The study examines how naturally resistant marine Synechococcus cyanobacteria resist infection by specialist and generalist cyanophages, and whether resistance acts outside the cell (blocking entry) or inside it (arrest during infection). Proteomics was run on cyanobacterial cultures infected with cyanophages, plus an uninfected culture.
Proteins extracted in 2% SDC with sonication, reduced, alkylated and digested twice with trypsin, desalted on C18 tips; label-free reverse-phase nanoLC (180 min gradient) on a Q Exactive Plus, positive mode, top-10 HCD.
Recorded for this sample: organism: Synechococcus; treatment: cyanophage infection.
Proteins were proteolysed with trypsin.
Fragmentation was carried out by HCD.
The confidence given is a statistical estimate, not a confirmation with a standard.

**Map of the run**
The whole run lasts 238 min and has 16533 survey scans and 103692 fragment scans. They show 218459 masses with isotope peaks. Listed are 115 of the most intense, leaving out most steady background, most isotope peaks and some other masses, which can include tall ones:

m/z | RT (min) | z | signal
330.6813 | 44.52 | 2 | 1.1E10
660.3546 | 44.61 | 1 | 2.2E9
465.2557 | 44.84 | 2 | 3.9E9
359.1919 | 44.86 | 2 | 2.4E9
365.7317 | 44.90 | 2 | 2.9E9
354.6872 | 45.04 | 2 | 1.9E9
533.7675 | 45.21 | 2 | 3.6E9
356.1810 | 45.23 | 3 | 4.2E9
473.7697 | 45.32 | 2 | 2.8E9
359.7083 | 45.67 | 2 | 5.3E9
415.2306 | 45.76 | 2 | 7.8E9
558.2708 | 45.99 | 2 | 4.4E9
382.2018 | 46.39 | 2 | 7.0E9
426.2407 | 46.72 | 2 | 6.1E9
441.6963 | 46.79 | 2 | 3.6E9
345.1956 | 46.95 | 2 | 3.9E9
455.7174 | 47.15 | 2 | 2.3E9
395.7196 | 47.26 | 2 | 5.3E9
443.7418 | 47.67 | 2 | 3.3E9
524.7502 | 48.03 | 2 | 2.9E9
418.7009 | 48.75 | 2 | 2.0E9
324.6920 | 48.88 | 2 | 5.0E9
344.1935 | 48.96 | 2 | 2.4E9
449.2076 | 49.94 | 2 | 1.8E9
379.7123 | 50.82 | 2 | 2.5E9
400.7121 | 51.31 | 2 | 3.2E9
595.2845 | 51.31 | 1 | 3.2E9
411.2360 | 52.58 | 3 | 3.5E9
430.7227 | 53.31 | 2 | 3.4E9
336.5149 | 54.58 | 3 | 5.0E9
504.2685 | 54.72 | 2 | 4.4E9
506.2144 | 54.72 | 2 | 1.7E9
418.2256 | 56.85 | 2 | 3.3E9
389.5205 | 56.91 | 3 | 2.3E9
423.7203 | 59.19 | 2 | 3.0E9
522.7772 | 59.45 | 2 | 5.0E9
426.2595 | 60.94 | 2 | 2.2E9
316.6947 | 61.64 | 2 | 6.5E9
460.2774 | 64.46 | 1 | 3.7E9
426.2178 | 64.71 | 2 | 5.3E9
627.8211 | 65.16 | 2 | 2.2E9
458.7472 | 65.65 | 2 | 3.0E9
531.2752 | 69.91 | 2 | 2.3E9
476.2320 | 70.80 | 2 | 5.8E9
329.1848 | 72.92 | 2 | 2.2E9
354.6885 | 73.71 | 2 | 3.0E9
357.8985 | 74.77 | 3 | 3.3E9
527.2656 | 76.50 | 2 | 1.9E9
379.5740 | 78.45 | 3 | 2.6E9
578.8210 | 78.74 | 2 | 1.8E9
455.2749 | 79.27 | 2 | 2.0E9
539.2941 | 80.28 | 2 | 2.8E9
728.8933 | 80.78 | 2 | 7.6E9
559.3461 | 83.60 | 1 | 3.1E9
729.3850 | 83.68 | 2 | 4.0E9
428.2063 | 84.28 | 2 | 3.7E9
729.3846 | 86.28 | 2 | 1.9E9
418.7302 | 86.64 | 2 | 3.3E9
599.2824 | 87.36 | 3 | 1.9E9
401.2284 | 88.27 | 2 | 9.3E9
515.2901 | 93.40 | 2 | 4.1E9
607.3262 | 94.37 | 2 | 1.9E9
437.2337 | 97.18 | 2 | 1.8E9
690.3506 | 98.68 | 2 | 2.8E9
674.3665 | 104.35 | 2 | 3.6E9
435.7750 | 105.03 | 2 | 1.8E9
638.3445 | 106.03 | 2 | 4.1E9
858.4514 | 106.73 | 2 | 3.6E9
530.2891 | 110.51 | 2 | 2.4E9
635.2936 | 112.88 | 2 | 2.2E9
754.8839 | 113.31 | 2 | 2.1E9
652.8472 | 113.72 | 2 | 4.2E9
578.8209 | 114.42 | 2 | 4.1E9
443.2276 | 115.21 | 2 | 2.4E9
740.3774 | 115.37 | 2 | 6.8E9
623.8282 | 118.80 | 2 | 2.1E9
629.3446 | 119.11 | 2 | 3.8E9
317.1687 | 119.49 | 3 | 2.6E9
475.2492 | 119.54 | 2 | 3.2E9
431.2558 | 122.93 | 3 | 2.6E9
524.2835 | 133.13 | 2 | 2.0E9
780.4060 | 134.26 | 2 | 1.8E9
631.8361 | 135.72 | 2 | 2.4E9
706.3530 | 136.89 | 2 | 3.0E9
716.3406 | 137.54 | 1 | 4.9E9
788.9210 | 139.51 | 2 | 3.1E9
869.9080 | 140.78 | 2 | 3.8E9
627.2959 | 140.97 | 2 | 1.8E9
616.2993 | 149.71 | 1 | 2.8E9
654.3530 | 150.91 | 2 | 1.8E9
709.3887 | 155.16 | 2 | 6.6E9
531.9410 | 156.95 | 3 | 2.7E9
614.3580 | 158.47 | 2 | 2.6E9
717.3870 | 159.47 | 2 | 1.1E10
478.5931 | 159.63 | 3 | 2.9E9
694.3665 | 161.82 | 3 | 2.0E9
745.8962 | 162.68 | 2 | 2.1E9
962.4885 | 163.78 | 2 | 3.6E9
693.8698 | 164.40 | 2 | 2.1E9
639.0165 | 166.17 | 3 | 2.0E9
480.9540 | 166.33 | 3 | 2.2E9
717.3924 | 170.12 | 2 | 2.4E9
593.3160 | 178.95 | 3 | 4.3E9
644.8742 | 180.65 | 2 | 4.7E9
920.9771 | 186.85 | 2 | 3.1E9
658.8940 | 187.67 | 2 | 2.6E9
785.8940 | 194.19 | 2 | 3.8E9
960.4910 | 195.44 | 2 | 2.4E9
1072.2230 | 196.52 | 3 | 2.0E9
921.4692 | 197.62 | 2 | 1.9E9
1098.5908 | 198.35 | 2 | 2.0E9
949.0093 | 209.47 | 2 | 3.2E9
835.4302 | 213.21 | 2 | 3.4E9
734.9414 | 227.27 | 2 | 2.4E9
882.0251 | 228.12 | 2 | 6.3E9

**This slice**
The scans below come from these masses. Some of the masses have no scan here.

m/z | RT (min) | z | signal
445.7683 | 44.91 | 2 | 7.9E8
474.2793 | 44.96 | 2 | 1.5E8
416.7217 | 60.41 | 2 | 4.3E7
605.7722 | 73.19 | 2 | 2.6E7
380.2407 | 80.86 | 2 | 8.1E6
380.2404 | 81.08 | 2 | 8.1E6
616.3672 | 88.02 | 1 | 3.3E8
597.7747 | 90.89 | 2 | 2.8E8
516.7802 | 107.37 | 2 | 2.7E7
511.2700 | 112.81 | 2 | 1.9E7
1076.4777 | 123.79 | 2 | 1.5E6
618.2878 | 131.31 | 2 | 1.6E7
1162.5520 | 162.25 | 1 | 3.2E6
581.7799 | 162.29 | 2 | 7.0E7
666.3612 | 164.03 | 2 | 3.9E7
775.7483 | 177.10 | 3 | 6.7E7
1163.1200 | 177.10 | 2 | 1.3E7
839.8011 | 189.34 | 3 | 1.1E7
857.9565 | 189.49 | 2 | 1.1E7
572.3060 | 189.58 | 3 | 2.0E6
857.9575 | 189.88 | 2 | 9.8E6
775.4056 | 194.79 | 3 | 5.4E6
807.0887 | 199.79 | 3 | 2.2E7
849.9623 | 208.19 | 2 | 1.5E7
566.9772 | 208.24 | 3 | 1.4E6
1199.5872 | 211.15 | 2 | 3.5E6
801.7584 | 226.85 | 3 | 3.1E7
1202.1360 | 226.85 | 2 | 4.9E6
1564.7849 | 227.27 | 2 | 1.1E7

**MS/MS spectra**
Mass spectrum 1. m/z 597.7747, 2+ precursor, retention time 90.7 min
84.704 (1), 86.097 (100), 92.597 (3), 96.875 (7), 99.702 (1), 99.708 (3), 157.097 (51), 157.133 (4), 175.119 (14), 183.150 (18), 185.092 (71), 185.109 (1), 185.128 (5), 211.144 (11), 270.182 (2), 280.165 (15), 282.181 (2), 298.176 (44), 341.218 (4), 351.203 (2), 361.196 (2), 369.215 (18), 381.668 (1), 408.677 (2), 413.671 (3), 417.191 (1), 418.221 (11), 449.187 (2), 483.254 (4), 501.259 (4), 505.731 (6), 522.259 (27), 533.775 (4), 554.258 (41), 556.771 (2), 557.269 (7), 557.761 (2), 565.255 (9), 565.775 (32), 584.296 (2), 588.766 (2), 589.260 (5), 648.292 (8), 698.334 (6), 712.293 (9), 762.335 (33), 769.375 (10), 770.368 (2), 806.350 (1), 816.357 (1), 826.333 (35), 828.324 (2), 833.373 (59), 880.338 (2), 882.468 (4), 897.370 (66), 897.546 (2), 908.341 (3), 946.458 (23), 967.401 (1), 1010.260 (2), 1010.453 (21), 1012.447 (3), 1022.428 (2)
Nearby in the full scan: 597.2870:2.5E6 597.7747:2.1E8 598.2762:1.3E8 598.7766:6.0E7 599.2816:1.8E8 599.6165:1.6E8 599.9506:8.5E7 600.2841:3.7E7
Leading candidate: SPIANM[Oxidation]M[Oxidation]GWR
Reliability: near certain
What each peak is:
ion	m/z
immonium L/I	86.097
b2	185.092
y7	897.370
y7-64	833.373
a2	157.097
b3	298.176
y9(2+)	554.258
y6	826.333
y6-64	762.335
prec-64(2+)	565.775
y9-64(2+)	522.259
y8-64	946.458
y8	1010.453
int PI-28	183.150
b4	369.215
b3-18	280.165
y1	175.119
int PI	211.144
y3	418.221
y4	565.255
y5	712.293
y5-64	648.292
y8(2+)	505.731
prec-17(2+)	589.260
int IA	185.128
b5	483.254
a4	341.218
int IA-28	157.133
y4-64	501.259
y6(2+)	413.671
y7-17	880.338
int PIA	282.181
y2	361.196
y7(2+)	449.187
prec-18(2+)	588.766
b4-18	351.203
a3	270.182
y7-64(2+)	417.191

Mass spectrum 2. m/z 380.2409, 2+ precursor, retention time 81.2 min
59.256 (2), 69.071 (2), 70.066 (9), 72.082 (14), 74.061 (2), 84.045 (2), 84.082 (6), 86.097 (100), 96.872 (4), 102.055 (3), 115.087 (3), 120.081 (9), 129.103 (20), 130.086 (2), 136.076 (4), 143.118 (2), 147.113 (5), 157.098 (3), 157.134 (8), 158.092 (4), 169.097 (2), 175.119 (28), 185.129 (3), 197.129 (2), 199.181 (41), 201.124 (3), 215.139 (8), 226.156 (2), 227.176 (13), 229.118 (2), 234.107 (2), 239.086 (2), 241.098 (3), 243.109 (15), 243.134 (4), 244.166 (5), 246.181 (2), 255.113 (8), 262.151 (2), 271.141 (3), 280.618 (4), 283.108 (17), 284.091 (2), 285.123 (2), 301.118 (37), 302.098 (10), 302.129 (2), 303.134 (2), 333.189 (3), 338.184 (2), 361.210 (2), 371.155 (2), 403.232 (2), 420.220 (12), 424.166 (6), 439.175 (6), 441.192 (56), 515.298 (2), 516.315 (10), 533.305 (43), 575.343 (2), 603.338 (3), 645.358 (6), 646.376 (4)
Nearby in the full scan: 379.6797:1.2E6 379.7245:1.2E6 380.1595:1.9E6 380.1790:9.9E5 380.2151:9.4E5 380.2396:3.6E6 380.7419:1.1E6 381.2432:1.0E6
Leading candidate: LILSASR
Reliability: near certain
What each peak is:
ion	m/z
immonium L/I	86.097
y5	533.305
a2	199.181
y1	175.119
b2	227.176
y4	420.220
y1-17	158.092
int LS	201.124
y3	333.189
y2	262.151
y5-18	515.298

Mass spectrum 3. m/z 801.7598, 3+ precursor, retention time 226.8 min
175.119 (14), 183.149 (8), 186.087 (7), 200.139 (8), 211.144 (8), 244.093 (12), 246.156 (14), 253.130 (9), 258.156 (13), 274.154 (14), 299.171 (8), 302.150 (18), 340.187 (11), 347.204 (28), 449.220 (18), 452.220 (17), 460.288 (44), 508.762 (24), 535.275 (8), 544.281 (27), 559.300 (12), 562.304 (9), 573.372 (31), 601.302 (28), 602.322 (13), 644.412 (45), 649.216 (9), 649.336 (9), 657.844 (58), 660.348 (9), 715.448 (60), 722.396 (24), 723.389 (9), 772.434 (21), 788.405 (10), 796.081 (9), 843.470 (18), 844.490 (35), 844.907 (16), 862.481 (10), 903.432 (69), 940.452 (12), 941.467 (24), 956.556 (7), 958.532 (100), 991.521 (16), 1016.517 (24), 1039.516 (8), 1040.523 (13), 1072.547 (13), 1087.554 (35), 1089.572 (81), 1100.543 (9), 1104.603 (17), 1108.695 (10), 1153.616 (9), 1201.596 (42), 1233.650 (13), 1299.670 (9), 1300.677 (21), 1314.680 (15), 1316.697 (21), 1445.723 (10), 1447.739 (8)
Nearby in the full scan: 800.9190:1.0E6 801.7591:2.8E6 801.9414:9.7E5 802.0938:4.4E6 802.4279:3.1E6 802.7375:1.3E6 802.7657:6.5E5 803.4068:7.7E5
Leading candidate: RTPGFTGADLANLMNEAAILTAR
Reliability: very likely
What each peak is:
ion	m/z
y9	958.532
y10	1089.572
b9	903.432
y7	715.448
b13(2+)	657.844
y6	644.412
y4	460.288
b12	1201.596
y8	844.490
b11	1087.554
y5	573.372
b12(2+)	601.302
y3	347.204
b11(2+)	544.281
b10	1016.517
b10(2+)	508.762
y12	1316.697
int PGF	302.150
b9(2+)	452.220
b16(2+)	844.907
b13	1314.680
y1	175.119
y2	246.156
b2	258.156
y10-17	1072.547
b5	559.300
int NE	244.093
b8	788.405
b14	1445.723
y12-17	1299.670
b6	660.348
prec-17(3+)	796.081
b13-17(2+)	649.336
int LAN	299.171
b11-18(2+)	535.275
int AN	186.087

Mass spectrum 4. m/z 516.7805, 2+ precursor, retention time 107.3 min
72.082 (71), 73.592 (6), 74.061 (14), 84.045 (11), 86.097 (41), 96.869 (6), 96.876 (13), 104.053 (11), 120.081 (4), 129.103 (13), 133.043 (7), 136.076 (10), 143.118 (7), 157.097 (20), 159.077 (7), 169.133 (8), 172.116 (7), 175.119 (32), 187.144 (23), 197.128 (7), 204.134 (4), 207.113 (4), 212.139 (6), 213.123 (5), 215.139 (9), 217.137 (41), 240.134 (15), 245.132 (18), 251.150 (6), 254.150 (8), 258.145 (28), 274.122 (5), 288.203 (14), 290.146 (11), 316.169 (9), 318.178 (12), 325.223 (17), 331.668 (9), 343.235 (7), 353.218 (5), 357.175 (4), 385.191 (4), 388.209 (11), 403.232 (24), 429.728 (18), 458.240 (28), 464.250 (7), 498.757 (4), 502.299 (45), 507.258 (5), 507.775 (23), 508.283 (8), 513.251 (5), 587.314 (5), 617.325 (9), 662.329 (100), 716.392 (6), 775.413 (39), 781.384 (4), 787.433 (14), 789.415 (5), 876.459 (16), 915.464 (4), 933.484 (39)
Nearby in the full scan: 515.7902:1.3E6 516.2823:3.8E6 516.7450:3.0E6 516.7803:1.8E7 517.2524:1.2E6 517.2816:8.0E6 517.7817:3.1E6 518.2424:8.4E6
Leading candidate: VGTLC[Carbamidomethyl]VIDR
Reliability: near certain
What each peak is:
ion	m/z
y5	662.329
immonium V	72.082
y4	502.299
immonium L/I	86.097
y8	933.484
y6	775.413
y1	175.119
y8-18(2+)	458.240
b3	258.145
y3	403.232
int TL-28	187.144
prec-18(2+)	507.775
b2	157.097
y7-18(2+)	429.728
y7	876.459
b3-18	240.134
immonium T	74.061
a2	129.103
y2	290.146
y6(2+)	388.209
int TL	215.139
y5(2+)	331.668
int TL-18	197.128
immonium C(cam)	133.043
int GT	159.077
b4-18	353.218
int LC[Carbamidomethyl]	274.122
b5-18	513.251
y8-18	915.464

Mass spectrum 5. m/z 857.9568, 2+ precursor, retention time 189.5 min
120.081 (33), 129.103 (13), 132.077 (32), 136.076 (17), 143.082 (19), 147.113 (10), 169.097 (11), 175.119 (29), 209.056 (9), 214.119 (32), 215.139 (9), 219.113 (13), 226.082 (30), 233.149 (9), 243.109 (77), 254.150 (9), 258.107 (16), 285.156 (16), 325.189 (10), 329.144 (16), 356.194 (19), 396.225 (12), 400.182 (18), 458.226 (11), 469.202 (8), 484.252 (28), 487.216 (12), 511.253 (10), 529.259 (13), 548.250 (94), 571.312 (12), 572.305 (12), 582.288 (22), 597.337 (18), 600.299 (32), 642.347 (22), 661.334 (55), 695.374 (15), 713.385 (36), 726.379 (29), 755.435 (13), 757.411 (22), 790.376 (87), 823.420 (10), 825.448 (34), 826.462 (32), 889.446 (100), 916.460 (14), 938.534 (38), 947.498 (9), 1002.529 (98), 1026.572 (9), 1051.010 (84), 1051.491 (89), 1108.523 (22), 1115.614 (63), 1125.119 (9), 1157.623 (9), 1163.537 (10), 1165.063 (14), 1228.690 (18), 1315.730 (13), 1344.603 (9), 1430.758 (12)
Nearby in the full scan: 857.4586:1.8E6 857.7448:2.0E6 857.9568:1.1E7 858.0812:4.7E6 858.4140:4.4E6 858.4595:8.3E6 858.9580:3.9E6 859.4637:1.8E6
Leading candidate: AAAADSLLLVELPM[Oxidation]ER
Reliability: near certain
What each peak is:
ion	m/z
y7	889.446
y8	1002.529
y4	548.250
y6	790.376
y9	1115.614
y5	661.334
y8-64	938.534
b8	713.385
y7-64	825.448
b9	826.462
b3	214.119
b7	600.299
y1	175.119
y6-64	726.379
y4-64	484.252
b7-18	582.288
b2	143.082
y10	1228.690
b5	400.182
y5-64	597.337
b4	285.156
int AAAD	329.144
int AAD	258.107
b8-18	695.374
y11	1315.730
a7	572.305
y12	1430.758
b6	487.216
b6-18	469.202

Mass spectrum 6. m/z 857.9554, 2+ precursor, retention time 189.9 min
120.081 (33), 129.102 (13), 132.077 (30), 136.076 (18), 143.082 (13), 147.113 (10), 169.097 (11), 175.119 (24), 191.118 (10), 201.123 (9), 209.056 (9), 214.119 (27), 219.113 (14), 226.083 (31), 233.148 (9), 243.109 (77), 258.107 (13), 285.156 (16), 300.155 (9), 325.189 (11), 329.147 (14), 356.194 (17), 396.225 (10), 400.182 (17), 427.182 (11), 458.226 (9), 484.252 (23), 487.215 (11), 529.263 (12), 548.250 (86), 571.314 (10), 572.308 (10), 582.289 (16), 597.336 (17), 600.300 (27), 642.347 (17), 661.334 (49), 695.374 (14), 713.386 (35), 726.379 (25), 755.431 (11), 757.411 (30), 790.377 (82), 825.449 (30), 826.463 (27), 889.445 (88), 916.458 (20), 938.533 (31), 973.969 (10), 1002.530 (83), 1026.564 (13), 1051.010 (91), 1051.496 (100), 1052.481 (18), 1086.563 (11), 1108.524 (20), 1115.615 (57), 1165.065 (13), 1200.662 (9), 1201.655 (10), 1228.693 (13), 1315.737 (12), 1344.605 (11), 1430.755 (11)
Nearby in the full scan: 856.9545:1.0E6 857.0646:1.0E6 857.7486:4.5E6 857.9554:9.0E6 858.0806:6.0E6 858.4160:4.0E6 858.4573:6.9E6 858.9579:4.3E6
Same precursor as scan 5 and at about the same time. Shared peaks include that scan's y5, y6, y7, y8, y9, y10, y11 and y12.
Leading candidate: AAAADSLLLVELPM[Oxidation]ER
Reliability: near certain
What each peak is:
ion	m/z
y7	889.445
y4	548.250
y8	1002.530
y6	790.377
y9	1115.615
y5	661.334
b8	713.386
y8-64	938.533
y7-64	825.449
b3	214.119
b9	826.463
b7	600.300
y6-64	726.379
y1	175.119
y4-64	484.252
y5-64	597.336
b5	400.182
b4	285.156
b7-18	582.289
b8-18	695.374
int AAAD	329.147
b2	143.082
int AAD	258.107
y10	1228.693
y11	1315.737
b6	487.215
y12	1430.755
a7	572.308
int SL	201.123

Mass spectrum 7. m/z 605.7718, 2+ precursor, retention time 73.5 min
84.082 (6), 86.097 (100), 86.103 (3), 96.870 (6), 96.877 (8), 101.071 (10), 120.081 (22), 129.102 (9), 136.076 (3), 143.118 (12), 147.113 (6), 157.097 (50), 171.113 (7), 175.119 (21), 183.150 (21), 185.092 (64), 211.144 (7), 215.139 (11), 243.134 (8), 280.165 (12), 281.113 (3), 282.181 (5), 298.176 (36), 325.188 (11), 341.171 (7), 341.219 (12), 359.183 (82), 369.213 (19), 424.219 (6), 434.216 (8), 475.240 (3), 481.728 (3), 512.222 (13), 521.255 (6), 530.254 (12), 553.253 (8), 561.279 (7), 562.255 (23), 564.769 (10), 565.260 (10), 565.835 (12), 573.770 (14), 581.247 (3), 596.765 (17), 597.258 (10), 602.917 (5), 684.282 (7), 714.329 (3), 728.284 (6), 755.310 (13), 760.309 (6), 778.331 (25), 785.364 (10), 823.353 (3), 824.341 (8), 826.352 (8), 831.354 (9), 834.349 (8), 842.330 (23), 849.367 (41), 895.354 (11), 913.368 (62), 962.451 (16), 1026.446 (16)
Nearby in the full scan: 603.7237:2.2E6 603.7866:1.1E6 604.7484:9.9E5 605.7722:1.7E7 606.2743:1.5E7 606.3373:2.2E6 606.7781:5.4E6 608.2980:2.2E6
Against scan 1, this peptide measures about 15.99 Da heavier. Recurring here: scan 1's b2, b3, b4, y1 and y4. Moved by the same mass: that scan's y3 to 434.216, y5 to 728.284, y6 to 842.330, y7 to 913.368, y8 to 1026.446.
Leading candidate: SPIANM[Dioxidation]MGW[Oxidation]R
Reliability: very likely
Close rivals: SPIANM[Dioxidation]M[Oxidation]GWR (long shot)
The site of the modification is ambiguous.
What each peak is (top candidate):
ion	m/z
immonium L/I	86.097
y2-18	359.183
b2	185.092
y7	913.368
a2	157.097
b3	298.176
y6	842.330
y9(2+)	562.255
int PI-28	183.150
y1	175.119
b4	369.213
prec-18(2+)	596.765
y8	1026.446
b3-18	280.165
a4	341.219
prec-17(2+)	597.258
y4	565.260
y3	434.216
b8	834.349
int PI	211.144
b7-17	760.309
y5	728.284
int PIA	282.181

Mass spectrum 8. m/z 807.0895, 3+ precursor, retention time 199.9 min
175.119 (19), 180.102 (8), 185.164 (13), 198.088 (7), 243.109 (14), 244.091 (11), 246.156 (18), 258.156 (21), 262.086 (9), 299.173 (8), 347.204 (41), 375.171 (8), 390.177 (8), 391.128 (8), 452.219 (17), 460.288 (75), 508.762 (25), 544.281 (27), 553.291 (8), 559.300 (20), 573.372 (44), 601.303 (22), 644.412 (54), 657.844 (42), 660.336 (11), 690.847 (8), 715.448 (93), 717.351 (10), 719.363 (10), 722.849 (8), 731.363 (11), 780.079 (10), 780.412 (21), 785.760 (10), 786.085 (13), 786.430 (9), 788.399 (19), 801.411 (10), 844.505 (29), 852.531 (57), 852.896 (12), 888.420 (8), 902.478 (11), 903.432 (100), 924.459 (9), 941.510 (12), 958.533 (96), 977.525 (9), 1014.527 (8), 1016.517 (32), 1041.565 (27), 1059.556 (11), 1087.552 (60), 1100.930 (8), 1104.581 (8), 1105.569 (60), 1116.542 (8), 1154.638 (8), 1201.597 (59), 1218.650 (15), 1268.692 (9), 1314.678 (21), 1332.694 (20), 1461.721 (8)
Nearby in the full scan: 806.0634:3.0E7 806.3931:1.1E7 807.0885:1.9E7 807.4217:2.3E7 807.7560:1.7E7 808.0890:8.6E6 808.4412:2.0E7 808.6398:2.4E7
Relative to scan 3, this peptide measures about 15.99 Da heavier. The peaks in common include that scan's y1, y2, y3, y4, y5, y6, y7 and y9. Moved by the same mass: scan 3's b14 to 1461.721, y10 to 1105.569, y12 to 1332.694.
Leading candidate: RTPGFTGADLANLM[Oxidation]NEAAILTAR
Reliability: near certain
What each peak is:
ion	m/z
b9	903.432
y9	958.533
y7	715.448
y4	460.288
y10	1105.569
b11	1087.552
b12	1201.597
y6	644.412
y5	573.372
b13(2+)	657.844
y3	347.204
b10	1016.517
b11(2+)	544.281
y10-64	1041.565
b10(2+)	508.762
b12(2+)	601.303
b13	1314.678
b2	258.156
b5	559.300
y12	1332.694
y1	175.119
b8	788.399
y2	246.156
b9(2+)	452.219
y11	1218.650
y9-17	941.510
int NE	244.091
b14(2+)	731.363
a11	1059.556
prec-17(3+)	801.411
y12-64	1268.692
int M[Oxidation]N	262.086
int NLM[Oxidation]	375.171
y10(2+)	553.291
int LAN	299.173
int M[Oxidation]NE	391.128
b14	1461.721
b14-17(2+)	722.849
b17(2+)	888.420

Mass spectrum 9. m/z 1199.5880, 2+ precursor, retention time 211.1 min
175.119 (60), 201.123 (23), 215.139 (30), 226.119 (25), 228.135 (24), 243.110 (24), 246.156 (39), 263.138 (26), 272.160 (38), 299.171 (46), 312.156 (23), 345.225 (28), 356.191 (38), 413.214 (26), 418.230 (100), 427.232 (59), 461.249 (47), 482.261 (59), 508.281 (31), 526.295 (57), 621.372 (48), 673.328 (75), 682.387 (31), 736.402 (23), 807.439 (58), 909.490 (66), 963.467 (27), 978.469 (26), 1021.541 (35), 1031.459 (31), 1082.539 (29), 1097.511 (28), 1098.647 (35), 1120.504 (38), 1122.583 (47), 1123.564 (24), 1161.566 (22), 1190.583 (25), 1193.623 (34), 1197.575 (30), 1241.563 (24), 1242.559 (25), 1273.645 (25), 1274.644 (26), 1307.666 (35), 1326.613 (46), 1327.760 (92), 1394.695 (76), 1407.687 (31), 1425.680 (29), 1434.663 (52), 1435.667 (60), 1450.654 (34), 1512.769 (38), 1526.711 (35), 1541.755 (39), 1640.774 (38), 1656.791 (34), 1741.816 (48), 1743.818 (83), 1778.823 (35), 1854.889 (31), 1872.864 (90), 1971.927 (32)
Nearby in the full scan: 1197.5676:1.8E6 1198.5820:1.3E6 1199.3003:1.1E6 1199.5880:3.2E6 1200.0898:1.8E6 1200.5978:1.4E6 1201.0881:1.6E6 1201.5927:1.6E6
Leading candidate: LNQAVESDFSNATDVADYLVAR
Reliability: near certain
What each peak is:
ion	m/z
y17	1872.864
y16	1743.818
y13	1394.695
y1	175.119
b4	427.232
y7	807.439
b5	526.295
y5	621.372
y10	1122.583
int QAV	299.171
y2	246.156
y14	1541.755
b3	356.191
y9	1021.541
y12	1307.666
y15	1656.791
y11	1193.623
y18	1971.927
b5-18	508.281
y3	345.225
int NQAV	413.214
prec-18(2+)	1190.583
b2	228.135
y6	736.402

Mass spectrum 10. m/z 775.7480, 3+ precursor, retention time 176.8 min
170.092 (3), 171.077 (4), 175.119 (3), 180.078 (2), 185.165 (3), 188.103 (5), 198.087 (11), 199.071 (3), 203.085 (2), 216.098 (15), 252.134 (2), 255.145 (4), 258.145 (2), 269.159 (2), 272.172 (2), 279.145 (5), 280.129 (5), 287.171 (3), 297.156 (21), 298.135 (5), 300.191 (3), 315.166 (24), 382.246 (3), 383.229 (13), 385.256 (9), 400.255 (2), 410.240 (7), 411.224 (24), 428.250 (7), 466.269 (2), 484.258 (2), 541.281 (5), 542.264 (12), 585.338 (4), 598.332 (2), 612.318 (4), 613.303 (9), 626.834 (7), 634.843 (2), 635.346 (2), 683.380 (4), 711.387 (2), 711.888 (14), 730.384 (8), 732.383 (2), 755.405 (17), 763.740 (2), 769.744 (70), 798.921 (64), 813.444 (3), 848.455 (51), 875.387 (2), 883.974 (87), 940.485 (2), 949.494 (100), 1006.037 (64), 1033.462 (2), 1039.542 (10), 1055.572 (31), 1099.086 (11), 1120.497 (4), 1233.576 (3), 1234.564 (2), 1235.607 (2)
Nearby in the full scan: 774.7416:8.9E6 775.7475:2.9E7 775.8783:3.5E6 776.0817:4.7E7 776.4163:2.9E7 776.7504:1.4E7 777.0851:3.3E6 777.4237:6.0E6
Leading candidate: QSVIMAVSSGLGRPEVEAELPR
Reliability: near certain
What each peak is:
ion	m/z
y18(2+)	949.494
y17(2+)	883.974
prec-18(3+)	769.744
y19(2+)	1006.037
y15(2+)	798.921
y16(2+)	848.455
y20(2+)	1055.572
b4-17	411.224
b3	315.166
b3-18	297.156
y14(2+)	755.405
b2	216.098
y13(2+)	711.888
b5-17	542.264
y21(2+)	1099.086
b2-18	198.087
y9	1039.542
b6-17	613.303
y3	385.256
b4-18	410.240
y11(2+)	626.834
b4	428.250
b5-18	541.281
a2	188.103
y5	585.338
b6-18	612.318
y12(2+)	683.380
y2-17	255.145
y1	175.119
y7	813.444
b2-17	199.071
a3	287.171
int SVI	300.191
y2	272.172
int AVS	258.145
y10(2+)	598.332
b7-18	711.387
b13-18(2+) isotope	635.346
b13-18(2+)	634.843
int MA	203.085
y18-18(2+)	940.485
a4	400.255

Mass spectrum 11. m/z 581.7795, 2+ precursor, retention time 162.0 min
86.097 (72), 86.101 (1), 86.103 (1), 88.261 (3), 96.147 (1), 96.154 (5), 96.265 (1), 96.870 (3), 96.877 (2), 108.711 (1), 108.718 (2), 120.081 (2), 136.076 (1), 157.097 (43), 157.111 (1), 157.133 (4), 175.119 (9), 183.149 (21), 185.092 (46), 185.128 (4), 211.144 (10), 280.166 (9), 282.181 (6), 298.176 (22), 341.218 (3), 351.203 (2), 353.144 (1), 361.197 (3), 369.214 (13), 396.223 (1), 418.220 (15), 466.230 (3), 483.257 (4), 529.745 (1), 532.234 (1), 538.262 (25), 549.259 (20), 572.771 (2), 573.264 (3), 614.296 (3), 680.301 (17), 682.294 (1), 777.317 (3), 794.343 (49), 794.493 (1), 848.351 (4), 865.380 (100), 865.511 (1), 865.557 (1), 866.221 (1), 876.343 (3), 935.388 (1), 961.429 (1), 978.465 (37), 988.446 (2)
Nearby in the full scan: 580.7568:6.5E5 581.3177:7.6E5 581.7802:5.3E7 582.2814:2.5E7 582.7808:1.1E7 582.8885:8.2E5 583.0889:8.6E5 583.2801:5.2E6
Compared with scan 1, this peptide measures about 31.99 Da lighter. The peaks in common include that scan's b2, b3, b4, b5, y1, y2 and y3. Shifted by that mass, divided by the ion's charge: scan 1's y5 to 680.301, y6 to 794.343, y7 to 865.380, y8 to 978.465, y9(2+) to 538.262.
Leading candidate: SPIANMMGWR
Reliability: near certain
What each peak is:
ion	m/z
y7	865.380
immonium L/I	86.097
y6	794.343
b2	185.092
a2	157.097
y8	978.465
y9(2+)	538.262
b3	298.176
int PI-28	183.149
y4	549.259
y5	680.301
y3	418.220
b4	369.214
int PI	211.144
b3-18	280.166
y1	175.119
int PIA	282.181
int IA-28	157.133
int IA	185.128
y7-17	848.351
b5	483.257
y6-17	777.317
prec-17(2+)	573.264
b5-17	466.230
y2	361.197
a4	341.218
b6	614.296
prec-18(2+)	572.771
b4-18	351.203
b9	988.446
int PIAN	396.223
y9-17(2+)	529.745
y4-17	532.234

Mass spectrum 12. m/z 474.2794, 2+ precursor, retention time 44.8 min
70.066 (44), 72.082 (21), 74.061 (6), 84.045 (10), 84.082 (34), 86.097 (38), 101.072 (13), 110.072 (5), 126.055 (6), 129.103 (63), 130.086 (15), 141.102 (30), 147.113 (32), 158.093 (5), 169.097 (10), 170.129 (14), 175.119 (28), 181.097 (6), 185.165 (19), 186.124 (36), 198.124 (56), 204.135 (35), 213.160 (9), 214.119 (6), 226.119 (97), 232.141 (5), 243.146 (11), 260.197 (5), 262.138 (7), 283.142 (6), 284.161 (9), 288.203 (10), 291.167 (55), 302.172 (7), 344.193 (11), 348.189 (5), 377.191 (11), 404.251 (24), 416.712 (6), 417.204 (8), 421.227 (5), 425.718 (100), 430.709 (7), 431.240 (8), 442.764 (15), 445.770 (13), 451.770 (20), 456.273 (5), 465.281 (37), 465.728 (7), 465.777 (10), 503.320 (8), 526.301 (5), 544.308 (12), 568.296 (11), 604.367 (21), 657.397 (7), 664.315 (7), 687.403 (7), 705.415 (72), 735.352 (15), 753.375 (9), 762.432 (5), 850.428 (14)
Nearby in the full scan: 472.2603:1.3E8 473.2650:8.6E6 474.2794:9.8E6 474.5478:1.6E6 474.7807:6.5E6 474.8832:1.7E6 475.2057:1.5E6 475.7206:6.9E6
Leading candidate: GK[Carbamidomethyl]TTVISGK
Reliability: toss-up
Close rivals: [Carbamidomethyl]-GKTTVISGK (long shot)
The site of the modification is ambiguous.
What each peak is (top candidate):
ion	m/z
b2-17	226.119
y7	705.415
y1-18	129.103
y3	291.167
immonium L/I	86.097
y2-18	186.124
y2	204.135
immonium K-17	84.082
y1	147.113
y4	404.251
immonium V	72.082
y6	604.367
int VI-28	185.165
y1-17	130.086
y8(2+)	445.770
b5	544.308
b2	243.146
b3	344.193
int VI	213.160
int TTV-18	284.161
y5	503.320
y7-18	687.403
b6	657.397
int TTV	302.172
immonium T	74.061
b4-18(2+)	214.119
b5-18	526.301

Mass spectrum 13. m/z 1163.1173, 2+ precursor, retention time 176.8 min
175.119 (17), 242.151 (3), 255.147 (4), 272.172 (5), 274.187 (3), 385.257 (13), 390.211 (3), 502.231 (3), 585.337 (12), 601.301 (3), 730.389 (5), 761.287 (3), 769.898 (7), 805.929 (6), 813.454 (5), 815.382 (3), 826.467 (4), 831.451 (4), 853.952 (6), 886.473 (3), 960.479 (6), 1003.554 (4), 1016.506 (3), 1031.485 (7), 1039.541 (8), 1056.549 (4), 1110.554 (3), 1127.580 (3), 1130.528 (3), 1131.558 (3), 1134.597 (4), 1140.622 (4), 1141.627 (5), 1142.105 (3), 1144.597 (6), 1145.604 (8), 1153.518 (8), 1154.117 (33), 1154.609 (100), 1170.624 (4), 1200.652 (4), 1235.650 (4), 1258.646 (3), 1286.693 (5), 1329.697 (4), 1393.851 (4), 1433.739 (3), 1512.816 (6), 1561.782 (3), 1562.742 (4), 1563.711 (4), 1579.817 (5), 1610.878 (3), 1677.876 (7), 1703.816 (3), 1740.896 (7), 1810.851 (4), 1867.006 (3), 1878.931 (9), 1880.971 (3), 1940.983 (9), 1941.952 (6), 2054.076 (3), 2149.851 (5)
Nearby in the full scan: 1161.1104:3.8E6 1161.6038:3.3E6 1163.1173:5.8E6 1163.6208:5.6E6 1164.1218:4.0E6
Same neutral mass as scan 10, at another charge and at about the same time. The peaks in common include that scan's y1, y2, y3, y5, y7 and y9.
Leading candidate: QSVIMAVSSGLGRPEVEAELPR
Reliability: very likely
What each peak is:
ion	m/z
prec-17(2+)	1154.609
prec-18(2+)	1154.117
y1	175.119
y3	385.257
y5	585.337
b19	1940.983
y9	1039.541
y16-18	1677.876
b17	1740.896
b10	960.479
y2	272.172
y7	813.454
b13	1286.693
y15-17	1579.817
b11-17	1056.549
y2-17	255.147
y11-17	1235.650
b20	2054.076
y18-17	1880.971

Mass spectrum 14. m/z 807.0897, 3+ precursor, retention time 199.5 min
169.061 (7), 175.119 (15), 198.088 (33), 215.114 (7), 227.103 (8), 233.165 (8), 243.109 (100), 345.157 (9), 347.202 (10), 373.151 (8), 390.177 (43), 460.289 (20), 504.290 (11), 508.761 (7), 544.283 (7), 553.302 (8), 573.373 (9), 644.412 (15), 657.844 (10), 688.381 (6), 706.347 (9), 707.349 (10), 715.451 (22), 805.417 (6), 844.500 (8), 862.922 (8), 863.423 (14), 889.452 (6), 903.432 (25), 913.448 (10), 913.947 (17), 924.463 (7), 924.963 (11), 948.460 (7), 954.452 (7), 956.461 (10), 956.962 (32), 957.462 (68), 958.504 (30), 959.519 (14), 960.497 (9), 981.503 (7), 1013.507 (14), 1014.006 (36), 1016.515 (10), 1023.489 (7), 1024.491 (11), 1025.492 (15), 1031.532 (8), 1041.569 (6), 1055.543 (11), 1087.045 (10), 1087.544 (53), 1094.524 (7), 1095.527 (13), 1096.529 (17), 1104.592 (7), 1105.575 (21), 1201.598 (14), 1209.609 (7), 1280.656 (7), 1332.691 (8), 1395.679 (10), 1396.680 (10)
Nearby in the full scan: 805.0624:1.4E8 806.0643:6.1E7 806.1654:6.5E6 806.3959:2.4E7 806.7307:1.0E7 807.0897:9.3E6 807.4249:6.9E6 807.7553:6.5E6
The same precursor as scan 8 and at about the same time. The peaks in common include that scan's y1, y3, y4, y5, y6, y7, y10 and y12.
Leading candidate: RTPGFTGADLANLM[Oxidation]NEAAILTAR
Reliability: near certain
What each peak is:
ion	m/z
b11	1087.544
b9	903.432
y7	715.451
y10	1105.575
y4	460.289
y1	175.119
y6	644.412
b12	1201.598
y3	347.202
b13(2+)	657.844
b10	1016.515
y5	573.373
y8	844.500
y12	1332.691
b11(2+)	544.283
b10(2+)	508.761
y10-64	1041.569

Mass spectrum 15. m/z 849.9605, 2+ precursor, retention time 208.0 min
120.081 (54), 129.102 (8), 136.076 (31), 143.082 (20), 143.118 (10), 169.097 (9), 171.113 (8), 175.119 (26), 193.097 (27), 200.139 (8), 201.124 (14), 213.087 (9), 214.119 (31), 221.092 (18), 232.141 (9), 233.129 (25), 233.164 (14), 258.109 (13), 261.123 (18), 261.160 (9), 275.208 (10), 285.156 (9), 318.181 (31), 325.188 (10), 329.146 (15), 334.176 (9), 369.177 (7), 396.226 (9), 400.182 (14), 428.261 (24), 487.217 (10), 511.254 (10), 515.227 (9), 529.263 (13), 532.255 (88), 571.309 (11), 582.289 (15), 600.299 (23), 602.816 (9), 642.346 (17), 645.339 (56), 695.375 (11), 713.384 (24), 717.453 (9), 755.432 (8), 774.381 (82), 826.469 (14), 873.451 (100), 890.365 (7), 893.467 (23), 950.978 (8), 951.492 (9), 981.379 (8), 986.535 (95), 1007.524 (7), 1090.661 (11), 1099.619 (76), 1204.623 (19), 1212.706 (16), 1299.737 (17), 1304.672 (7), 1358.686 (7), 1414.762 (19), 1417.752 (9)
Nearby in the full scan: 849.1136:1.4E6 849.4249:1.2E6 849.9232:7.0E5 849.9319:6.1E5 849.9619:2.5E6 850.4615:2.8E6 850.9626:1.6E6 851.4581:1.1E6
Compared with scan 6, the neutral mass is about 15.99 Da lighter. Recurring here: that scan's b3, b4, b5, b6, b7, b8, b9 and y1. Moved by the same mass: that scan's y4 to 532.255, y5 to 645.339, y6 to 774.381, y7 to 873.451, y8 to 986.535.
Leading candidate: AAAADSLLLVELPMER
Reliability: near certain
What each peak is:
ion	m/z
y7	873.451
y8	986.535
y4	532.255
y6	774.381
y9	1099.619
y5	645.339
b3	214.119
y1	175.119
b8	713.384
b7	600.299
b2	143.082
y12	1414.762
y11	1299.737
y10	1212.706
int AAAD	329.146
b7-18	582.289
int SL	201.124
b5	400.182
b9	826.469
int AAD	258.109
b8-18	695.375
b6	487.217
y4-17	515.227
b4	285.156

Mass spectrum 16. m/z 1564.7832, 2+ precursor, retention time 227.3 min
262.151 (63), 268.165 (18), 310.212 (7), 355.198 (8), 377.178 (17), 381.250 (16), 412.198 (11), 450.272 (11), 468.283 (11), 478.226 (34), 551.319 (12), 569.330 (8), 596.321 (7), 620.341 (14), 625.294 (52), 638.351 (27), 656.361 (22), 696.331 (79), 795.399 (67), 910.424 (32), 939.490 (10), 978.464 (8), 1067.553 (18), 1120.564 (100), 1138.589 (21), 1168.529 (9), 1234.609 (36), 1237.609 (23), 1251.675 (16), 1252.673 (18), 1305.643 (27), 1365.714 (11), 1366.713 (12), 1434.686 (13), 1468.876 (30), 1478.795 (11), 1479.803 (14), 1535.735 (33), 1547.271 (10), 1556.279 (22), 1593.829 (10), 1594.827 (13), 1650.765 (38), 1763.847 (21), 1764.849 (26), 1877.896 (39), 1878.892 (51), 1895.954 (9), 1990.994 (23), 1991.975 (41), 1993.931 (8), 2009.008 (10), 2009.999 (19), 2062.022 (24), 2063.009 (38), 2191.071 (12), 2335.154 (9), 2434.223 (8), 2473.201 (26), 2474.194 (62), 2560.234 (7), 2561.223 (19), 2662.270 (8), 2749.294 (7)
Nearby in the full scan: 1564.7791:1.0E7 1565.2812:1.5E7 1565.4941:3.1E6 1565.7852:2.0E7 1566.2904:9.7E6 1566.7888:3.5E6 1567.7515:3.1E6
Leading candidate: LPVASTSPWQALNLDTEANPLDVAFTDSR
Reliability: near certain
What each peak is:
ion	m/z
y10	1120.564
y6	696.331
y7	795.399
y2	262.151
y22 isotope	2474.194
y5	625.294
y17 isotope	1878.892
b19-17	1991.975
y17	1877.896
y19 isotope	2063.009
y15	1650.765
y11	1234.609
y4	478.226
y14	1535.735
y8	910.424
b7-18	638.351
y12	1305.643
y16 isotope	1764.849
y22	2473.201
y19	2062.022
b7	656.361
prec-17(2+)	1556.279
b11	1138.589
y16	1763.847
b19 isotope	2009.999
y23 isotope	2561.223
b12 isotope	1252.673
int PVA	268.165
b10	1067.553
y3	377.178
b12	1251.675
b4	381.250
b14 isotope	1479.803
b15 isotope	1594.827
y13	1434.686
b13 isotope	1366.713
b6-18	551.319
b5-18	450.272
b14	1478.795
int PWQ	412.198
b13	1365.714
b5	468.283
b9	939.490
b15	1593.829
b19	2009.008
b6	569.330
int PVAS	355.198
b3	310.212
y23	2560.234
int PWQAL	596.321

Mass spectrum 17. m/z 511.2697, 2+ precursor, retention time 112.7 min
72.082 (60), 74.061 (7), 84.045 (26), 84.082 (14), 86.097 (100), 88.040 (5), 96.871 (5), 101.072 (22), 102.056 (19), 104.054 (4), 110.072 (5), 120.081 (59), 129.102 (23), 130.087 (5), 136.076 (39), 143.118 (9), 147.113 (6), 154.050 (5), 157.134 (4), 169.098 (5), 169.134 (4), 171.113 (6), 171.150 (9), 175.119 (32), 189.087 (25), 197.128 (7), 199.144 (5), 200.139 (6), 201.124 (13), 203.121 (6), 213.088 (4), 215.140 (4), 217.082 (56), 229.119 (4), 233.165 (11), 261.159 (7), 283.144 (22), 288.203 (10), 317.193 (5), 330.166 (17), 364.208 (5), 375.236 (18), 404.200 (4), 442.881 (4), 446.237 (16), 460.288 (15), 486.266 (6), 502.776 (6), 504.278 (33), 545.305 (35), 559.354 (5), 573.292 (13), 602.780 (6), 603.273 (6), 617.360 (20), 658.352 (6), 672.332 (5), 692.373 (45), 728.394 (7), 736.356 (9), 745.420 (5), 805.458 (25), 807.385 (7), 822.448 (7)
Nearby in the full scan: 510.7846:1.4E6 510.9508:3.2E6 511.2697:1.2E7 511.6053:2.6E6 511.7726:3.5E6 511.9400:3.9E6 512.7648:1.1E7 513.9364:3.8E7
Leading candidate: SELFVEAAR
Reliability: near certain
What each peak is:
ion	m/z
immonium L/I	86.097
immonium V	72.082
immonium F	120.081
b2	217.082
y6	692.373
y5	545.305
y1	175.119
immonium E-18	84.045
a2	189.087
y7	805.458
immonium E	102.056
b3	330.166
y4	446.237
int VE-28	201.124
int LF-28	233.165
int LF	261.159
y3	317.193
int VE	229.119

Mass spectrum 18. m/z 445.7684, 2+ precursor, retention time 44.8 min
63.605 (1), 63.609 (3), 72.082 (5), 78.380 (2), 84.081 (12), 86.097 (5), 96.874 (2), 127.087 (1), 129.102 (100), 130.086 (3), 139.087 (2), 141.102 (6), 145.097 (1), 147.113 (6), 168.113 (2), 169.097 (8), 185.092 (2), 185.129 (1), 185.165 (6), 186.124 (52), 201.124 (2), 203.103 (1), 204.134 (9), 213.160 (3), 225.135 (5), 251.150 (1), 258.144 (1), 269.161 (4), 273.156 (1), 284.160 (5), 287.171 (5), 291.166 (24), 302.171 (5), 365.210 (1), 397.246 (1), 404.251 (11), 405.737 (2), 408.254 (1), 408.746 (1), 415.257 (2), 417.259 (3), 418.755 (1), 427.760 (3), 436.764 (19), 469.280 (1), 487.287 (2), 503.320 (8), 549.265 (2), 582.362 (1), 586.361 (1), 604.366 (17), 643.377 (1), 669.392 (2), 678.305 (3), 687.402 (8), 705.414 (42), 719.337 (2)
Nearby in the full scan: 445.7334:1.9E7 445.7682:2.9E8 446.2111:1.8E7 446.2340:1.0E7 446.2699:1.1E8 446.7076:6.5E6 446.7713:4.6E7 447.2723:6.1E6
Leading candidate: GKTTVISGK
Reliability: near certain
What each peak is:
ion	m/z
y1-18	129.102
b2	186.124
y7	705.414
y3	291.166
prec-18(2+)	436.764
y6	604.366
immonium K-17	84.081
y4	404.251
y2	204.134
b2-17	169.097
b7	687.402
y5	503.320
y1	147.113
int VI-28	185.165
b3	287.171
immonium V	72.082
int TTV-18	284.160
int TTV	302.171
immonium L/I	86.097
b3-18	269.161
y1-17	130.086
int VI	213.160
y8(2+)	417.259
b5	487.287
b2-18	168.113
int TV	201.124
int TTVI	415.257
b7-18	669.392
int TT-18	185.092
b5-18	469.280
int TT	203.103
y8-17(2+)	408.746
int ISG	258.144
y6-18	586.361
b6-18	582.362
y8-18(2+)	408.254
y3-18	273.156

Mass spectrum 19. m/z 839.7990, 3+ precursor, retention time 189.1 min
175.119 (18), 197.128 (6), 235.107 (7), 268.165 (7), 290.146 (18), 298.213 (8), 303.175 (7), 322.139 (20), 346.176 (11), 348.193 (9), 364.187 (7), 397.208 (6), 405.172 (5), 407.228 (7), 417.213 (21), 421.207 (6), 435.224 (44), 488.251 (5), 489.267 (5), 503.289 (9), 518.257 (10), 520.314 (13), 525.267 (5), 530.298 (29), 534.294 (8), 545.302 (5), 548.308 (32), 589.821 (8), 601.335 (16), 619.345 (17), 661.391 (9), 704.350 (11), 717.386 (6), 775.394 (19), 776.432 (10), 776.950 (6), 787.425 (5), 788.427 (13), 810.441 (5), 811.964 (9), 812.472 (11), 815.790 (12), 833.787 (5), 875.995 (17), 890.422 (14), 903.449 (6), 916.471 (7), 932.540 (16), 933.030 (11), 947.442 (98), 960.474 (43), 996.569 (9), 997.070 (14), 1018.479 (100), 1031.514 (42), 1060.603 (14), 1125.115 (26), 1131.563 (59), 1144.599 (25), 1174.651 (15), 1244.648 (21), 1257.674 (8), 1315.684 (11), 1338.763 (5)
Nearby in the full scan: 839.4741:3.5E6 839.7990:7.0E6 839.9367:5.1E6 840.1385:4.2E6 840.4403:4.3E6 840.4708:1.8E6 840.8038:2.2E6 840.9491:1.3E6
Leading candidate: APVEQQLQAGRPVLLEIELEGAR with an M+1 precursor
Reliability: near certain
What each peak is:
ion	m/z
y20(2+)	1125.115
y1	175.119
y16(2+)	875.995
y17(2+)	932.540
y21(2+)	1174.651
y19(2+)	1060.603
y18(2+) isotope	997.070
y7 isotope	788.427
y22(3+)	815.790
y15(2+) isotope	812.472
y15(2+)	811.964
y18(2+)	996.569
b12-18	1257.674
b11(2+)	589.821
y3	303.175
y8	916.471
b3	268.165
b4	397.208
y12	1338.763
b5	525.267
y7	787.425
prec-17(3+)	833.787
y5	545.302

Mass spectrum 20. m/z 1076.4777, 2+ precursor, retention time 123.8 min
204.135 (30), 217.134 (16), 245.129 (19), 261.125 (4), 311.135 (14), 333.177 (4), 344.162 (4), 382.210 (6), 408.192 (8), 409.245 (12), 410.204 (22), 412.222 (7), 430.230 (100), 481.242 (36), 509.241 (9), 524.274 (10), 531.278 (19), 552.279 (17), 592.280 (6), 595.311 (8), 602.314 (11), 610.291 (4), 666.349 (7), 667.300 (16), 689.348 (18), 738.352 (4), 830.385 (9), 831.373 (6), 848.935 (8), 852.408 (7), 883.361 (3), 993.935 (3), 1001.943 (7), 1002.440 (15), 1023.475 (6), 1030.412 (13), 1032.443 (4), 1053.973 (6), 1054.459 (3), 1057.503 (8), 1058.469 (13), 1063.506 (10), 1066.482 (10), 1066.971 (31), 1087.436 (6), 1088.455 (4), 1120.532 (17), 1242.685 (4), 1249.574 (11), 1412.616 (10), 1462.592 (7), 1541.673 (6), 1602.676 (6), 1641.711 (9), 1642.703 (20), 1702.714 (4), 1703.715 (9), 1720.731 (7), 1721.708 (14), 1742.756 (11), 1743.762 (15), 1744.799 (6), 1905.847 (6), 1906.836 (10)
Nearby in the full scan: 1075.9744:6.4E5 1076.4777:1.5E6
Leading candidate: unidentified

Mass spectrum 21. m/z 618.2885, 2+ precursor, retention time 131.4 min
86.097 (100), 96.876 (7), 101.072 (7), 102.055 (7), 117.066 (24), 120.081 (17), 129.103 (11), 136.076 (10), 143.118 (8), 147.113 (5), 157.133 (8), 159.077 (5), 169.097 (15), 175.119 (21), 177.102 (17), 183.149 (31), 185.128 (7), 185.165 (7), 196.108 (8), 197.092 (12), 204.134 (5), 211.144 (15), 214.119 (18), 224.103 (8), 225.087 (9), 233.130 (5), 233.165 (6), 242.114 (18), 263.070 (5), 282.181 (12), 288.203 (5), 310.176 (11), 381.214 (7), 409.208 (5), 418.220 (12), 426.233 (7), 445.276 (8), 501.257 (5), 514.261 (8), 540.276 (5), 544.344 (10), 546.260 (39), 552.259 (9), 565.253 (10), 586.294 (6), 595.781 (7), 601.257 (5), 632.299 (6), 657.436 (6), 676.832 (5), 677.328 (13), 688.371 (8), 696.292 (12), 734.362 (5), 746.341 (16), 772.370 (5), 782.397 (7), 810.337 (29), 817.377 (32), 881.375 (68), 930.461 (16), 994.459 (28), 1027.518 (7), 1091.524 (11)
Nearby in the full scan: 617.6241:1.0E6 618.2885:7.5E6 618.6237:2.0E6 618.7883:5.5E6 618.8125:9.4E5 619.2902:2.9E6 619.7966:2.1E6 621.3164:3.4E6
Against scan 1, this peptide measures about 41.03 Da heavier. The peaks in common include that scan's y1, y3 and y4.
Leading candidate: [Carbamidomethyl]-SPIANMM[Oxidation]GWR
Reliability: likely
What each peak is:
ion	m/z
immonium L/I	86.097
y7	881.375
y9(2+)	546.260
y7-64	817.377
int PI-28	183.149
y6	810.337
y8	994.459
a1	117.066
y1	175.119
b2	242.114
a2	214.119
y8-64	930.461
y6-64	746.341
int PI	211.144
int PIA	282.181
y5	696.292
y3	418.220
y9	1091.524
y4	565.253
y9-64(2+)	514.261
b2-18	224.103
int IA-28	157.133
y9-64	1027.518
b4	426.233
int IA	185.128
y5-64	632.299
y4-64	501.257
b5	540.276

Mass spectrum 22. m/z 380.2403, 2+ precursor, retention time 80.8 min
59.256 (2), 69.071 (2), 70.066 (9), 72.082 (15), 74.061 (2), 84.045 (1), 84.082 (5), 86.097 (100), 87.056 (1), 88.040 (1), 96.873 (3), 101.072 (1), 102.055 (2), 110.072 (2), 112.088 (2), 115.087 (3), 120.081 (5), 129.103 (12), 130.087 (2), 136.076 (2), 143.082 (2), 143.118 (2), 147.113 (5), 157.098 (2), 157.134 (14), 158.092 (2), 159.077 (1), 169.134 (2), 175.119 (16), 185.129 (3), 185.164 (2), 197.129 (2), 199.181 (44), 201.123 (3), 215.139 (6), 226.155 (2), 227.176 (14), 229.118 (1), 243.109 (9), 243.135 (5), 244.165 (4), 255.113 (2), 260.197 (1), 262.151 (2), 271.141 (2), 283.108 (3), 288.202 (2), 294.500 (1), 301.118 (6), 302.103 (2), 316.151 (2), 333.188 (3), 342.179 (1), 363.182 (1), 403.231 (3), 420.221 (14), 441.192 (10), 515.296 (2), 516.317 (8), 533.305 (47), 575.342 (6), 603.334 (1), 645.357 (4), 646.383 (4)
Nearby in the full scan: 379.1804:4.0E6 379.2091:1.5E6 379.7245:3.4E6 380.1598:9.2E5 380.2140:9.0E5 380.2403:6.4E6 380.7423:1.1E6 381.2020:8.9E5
The same precursor as scan 2 and at about the same time. The peaks in common include that scan's b2, y1, y2, y3, y4 and y5.
Leading candidate: LILSASR
Reliability: near certain
What each peak is:
ion	m/z
immonium L/I	86.097
y5	533.305
a2	199.181
y1	175.119
b2	227.176
y4	420.221
y6	646.383
int LS	201.123
y3	333.188
y2	262.151
y5-18	515.296
y1-17	158.092
immonium R-17	112.088
int SA	159.077

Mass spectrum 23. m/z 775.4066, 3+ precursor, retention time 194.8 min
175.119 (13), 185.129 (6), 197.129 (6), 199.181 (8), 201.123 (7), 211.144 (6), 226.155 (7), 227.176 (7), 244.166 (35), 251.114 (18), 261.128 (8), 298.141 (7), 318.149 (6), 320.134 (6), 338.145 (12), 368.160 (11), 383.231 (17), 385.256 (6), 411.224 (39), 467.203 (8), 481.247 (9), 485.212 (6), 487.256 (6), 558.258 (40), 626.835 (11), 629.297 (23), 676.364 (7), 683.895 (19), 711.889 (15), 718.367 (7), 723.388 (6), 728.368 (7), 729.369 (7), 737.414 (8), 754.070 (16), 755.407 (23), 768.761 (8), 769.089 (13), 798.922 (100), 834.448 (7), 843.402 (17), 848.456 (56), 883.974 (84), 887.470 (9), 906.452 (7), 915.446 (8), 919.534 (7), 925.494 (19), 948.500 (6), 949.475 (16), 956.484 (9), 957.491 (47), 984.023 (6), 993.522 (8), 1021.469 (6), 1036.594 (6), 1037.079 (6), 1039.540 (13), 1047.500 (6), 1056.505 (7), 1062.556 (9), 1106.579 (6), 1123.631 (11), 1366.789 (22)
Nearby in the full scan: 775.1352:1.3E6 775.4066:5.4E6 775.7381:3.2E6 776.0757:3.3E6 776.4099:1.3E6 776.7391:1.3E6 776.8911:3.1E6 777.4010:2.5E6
Compared with scan 13, this peptide measures about 1.02 Da lighter. Shared peaks include scan 13's y1, y3 and y9.
Leading candidate: [Gln->pyro-Glu]-QSVIM[Oxidation]AVSSGLGRPEVEAELPR
Reliability: near certain
What each peak is:
ion	m/z
y15(2+)	798.922
y17(2+)	883.974
y16(2+)	848.456
y18(2+)	957.491
b5	558.258
b4	411.224
y14(2+)	755.407
b6	629.297
y18-64(2+)	925.494
a4	383.231
prec-64(3+)	754.070
y13(2+)	711.889
y9	1039.540
y1	175.119
y11(2+)	626.835
int IM[Oxidation]	261.128
y19(3+)	676.364
b3	298.141
b7	728.368
int M[Oxidation]AV	318.149
y3	385.256
Likely co-fragmented peptide: LPEFLDGAEAIAFR (2+, m/z 774.91): b2 211.144, b4 487.256, y8 834.448, y9 949.475, y10 1062.556

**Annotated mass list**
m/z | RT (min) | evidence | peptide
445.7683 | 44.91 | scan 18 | GKTTVISGK
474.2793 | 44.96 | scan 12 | GK[Carbamidomethyl]TTVISGK (uncertain)
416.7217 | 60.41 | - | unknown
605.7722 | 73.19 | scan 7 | SPIANM[Dioxidation]MGW[Oxidation]R (site uncertain)
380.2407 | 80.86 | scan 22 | LILSASR
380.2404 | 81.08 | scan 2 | LILSASR
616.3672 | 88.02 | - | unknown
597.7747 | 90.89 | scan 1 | SPIANM[Oxidation]M[Oxidation]GWR
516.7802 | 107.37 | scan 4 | VGTLC[Carbamidomethyl]VIDR
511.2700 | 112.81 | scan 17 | SELFVEAAR
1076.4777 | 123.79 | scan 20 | unknown
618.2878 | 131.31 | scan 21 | [Carbamidomethyl]-SPIANMM[Oxidation]GWR (uncertain)
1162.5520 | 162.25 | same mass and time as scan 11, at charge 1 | SPIANMMGWR
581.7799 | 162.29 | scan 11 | SPIANMMGWR
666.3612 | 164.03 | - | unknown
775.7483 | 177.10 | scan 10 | QSVIMAVSSGLGRPEVEAELPR
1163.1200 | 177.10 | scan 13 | QSVIMAVSSGLGRPEVEAELPR
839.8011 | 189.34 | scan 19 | APVEQQLQAGRPVLLEIELEGAR with an M+1 precursor
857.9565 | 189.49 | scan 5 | AAAADSLLLVELPM[Oxidation]ER
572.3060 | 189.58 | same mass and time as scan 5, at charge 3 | AAAADSLLLVELPM[Oxidation]ER
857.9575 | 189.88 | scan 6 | AAAADSLLLVELPM[Oxidation]ER
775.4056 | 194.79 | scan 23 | [Gln->pyro-Glu]-QSVIM[Oxidation]AVSSGLGRPEVEAELPR
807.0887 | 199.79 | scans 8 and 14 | RTPGFTGADLANLM[Oxidation]NEAAILTAR
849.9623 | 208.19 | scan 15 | AAAADSLLLVELPMER
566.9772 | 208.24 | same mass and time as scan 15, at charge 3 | AAAADSLLLVELPMER
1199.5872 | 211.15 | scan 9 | LNQAVESDFSNATDVADYLVAR
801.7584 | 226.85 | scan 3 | RTPGFTGADLANLMNEAAILTAR
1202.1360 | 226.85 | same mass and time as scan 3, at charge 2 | RTPGFTGADLANLMNEAAILTAR
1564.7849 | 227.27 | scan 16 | LPVASTSPWQALNLDTEANPLDVAFTDSR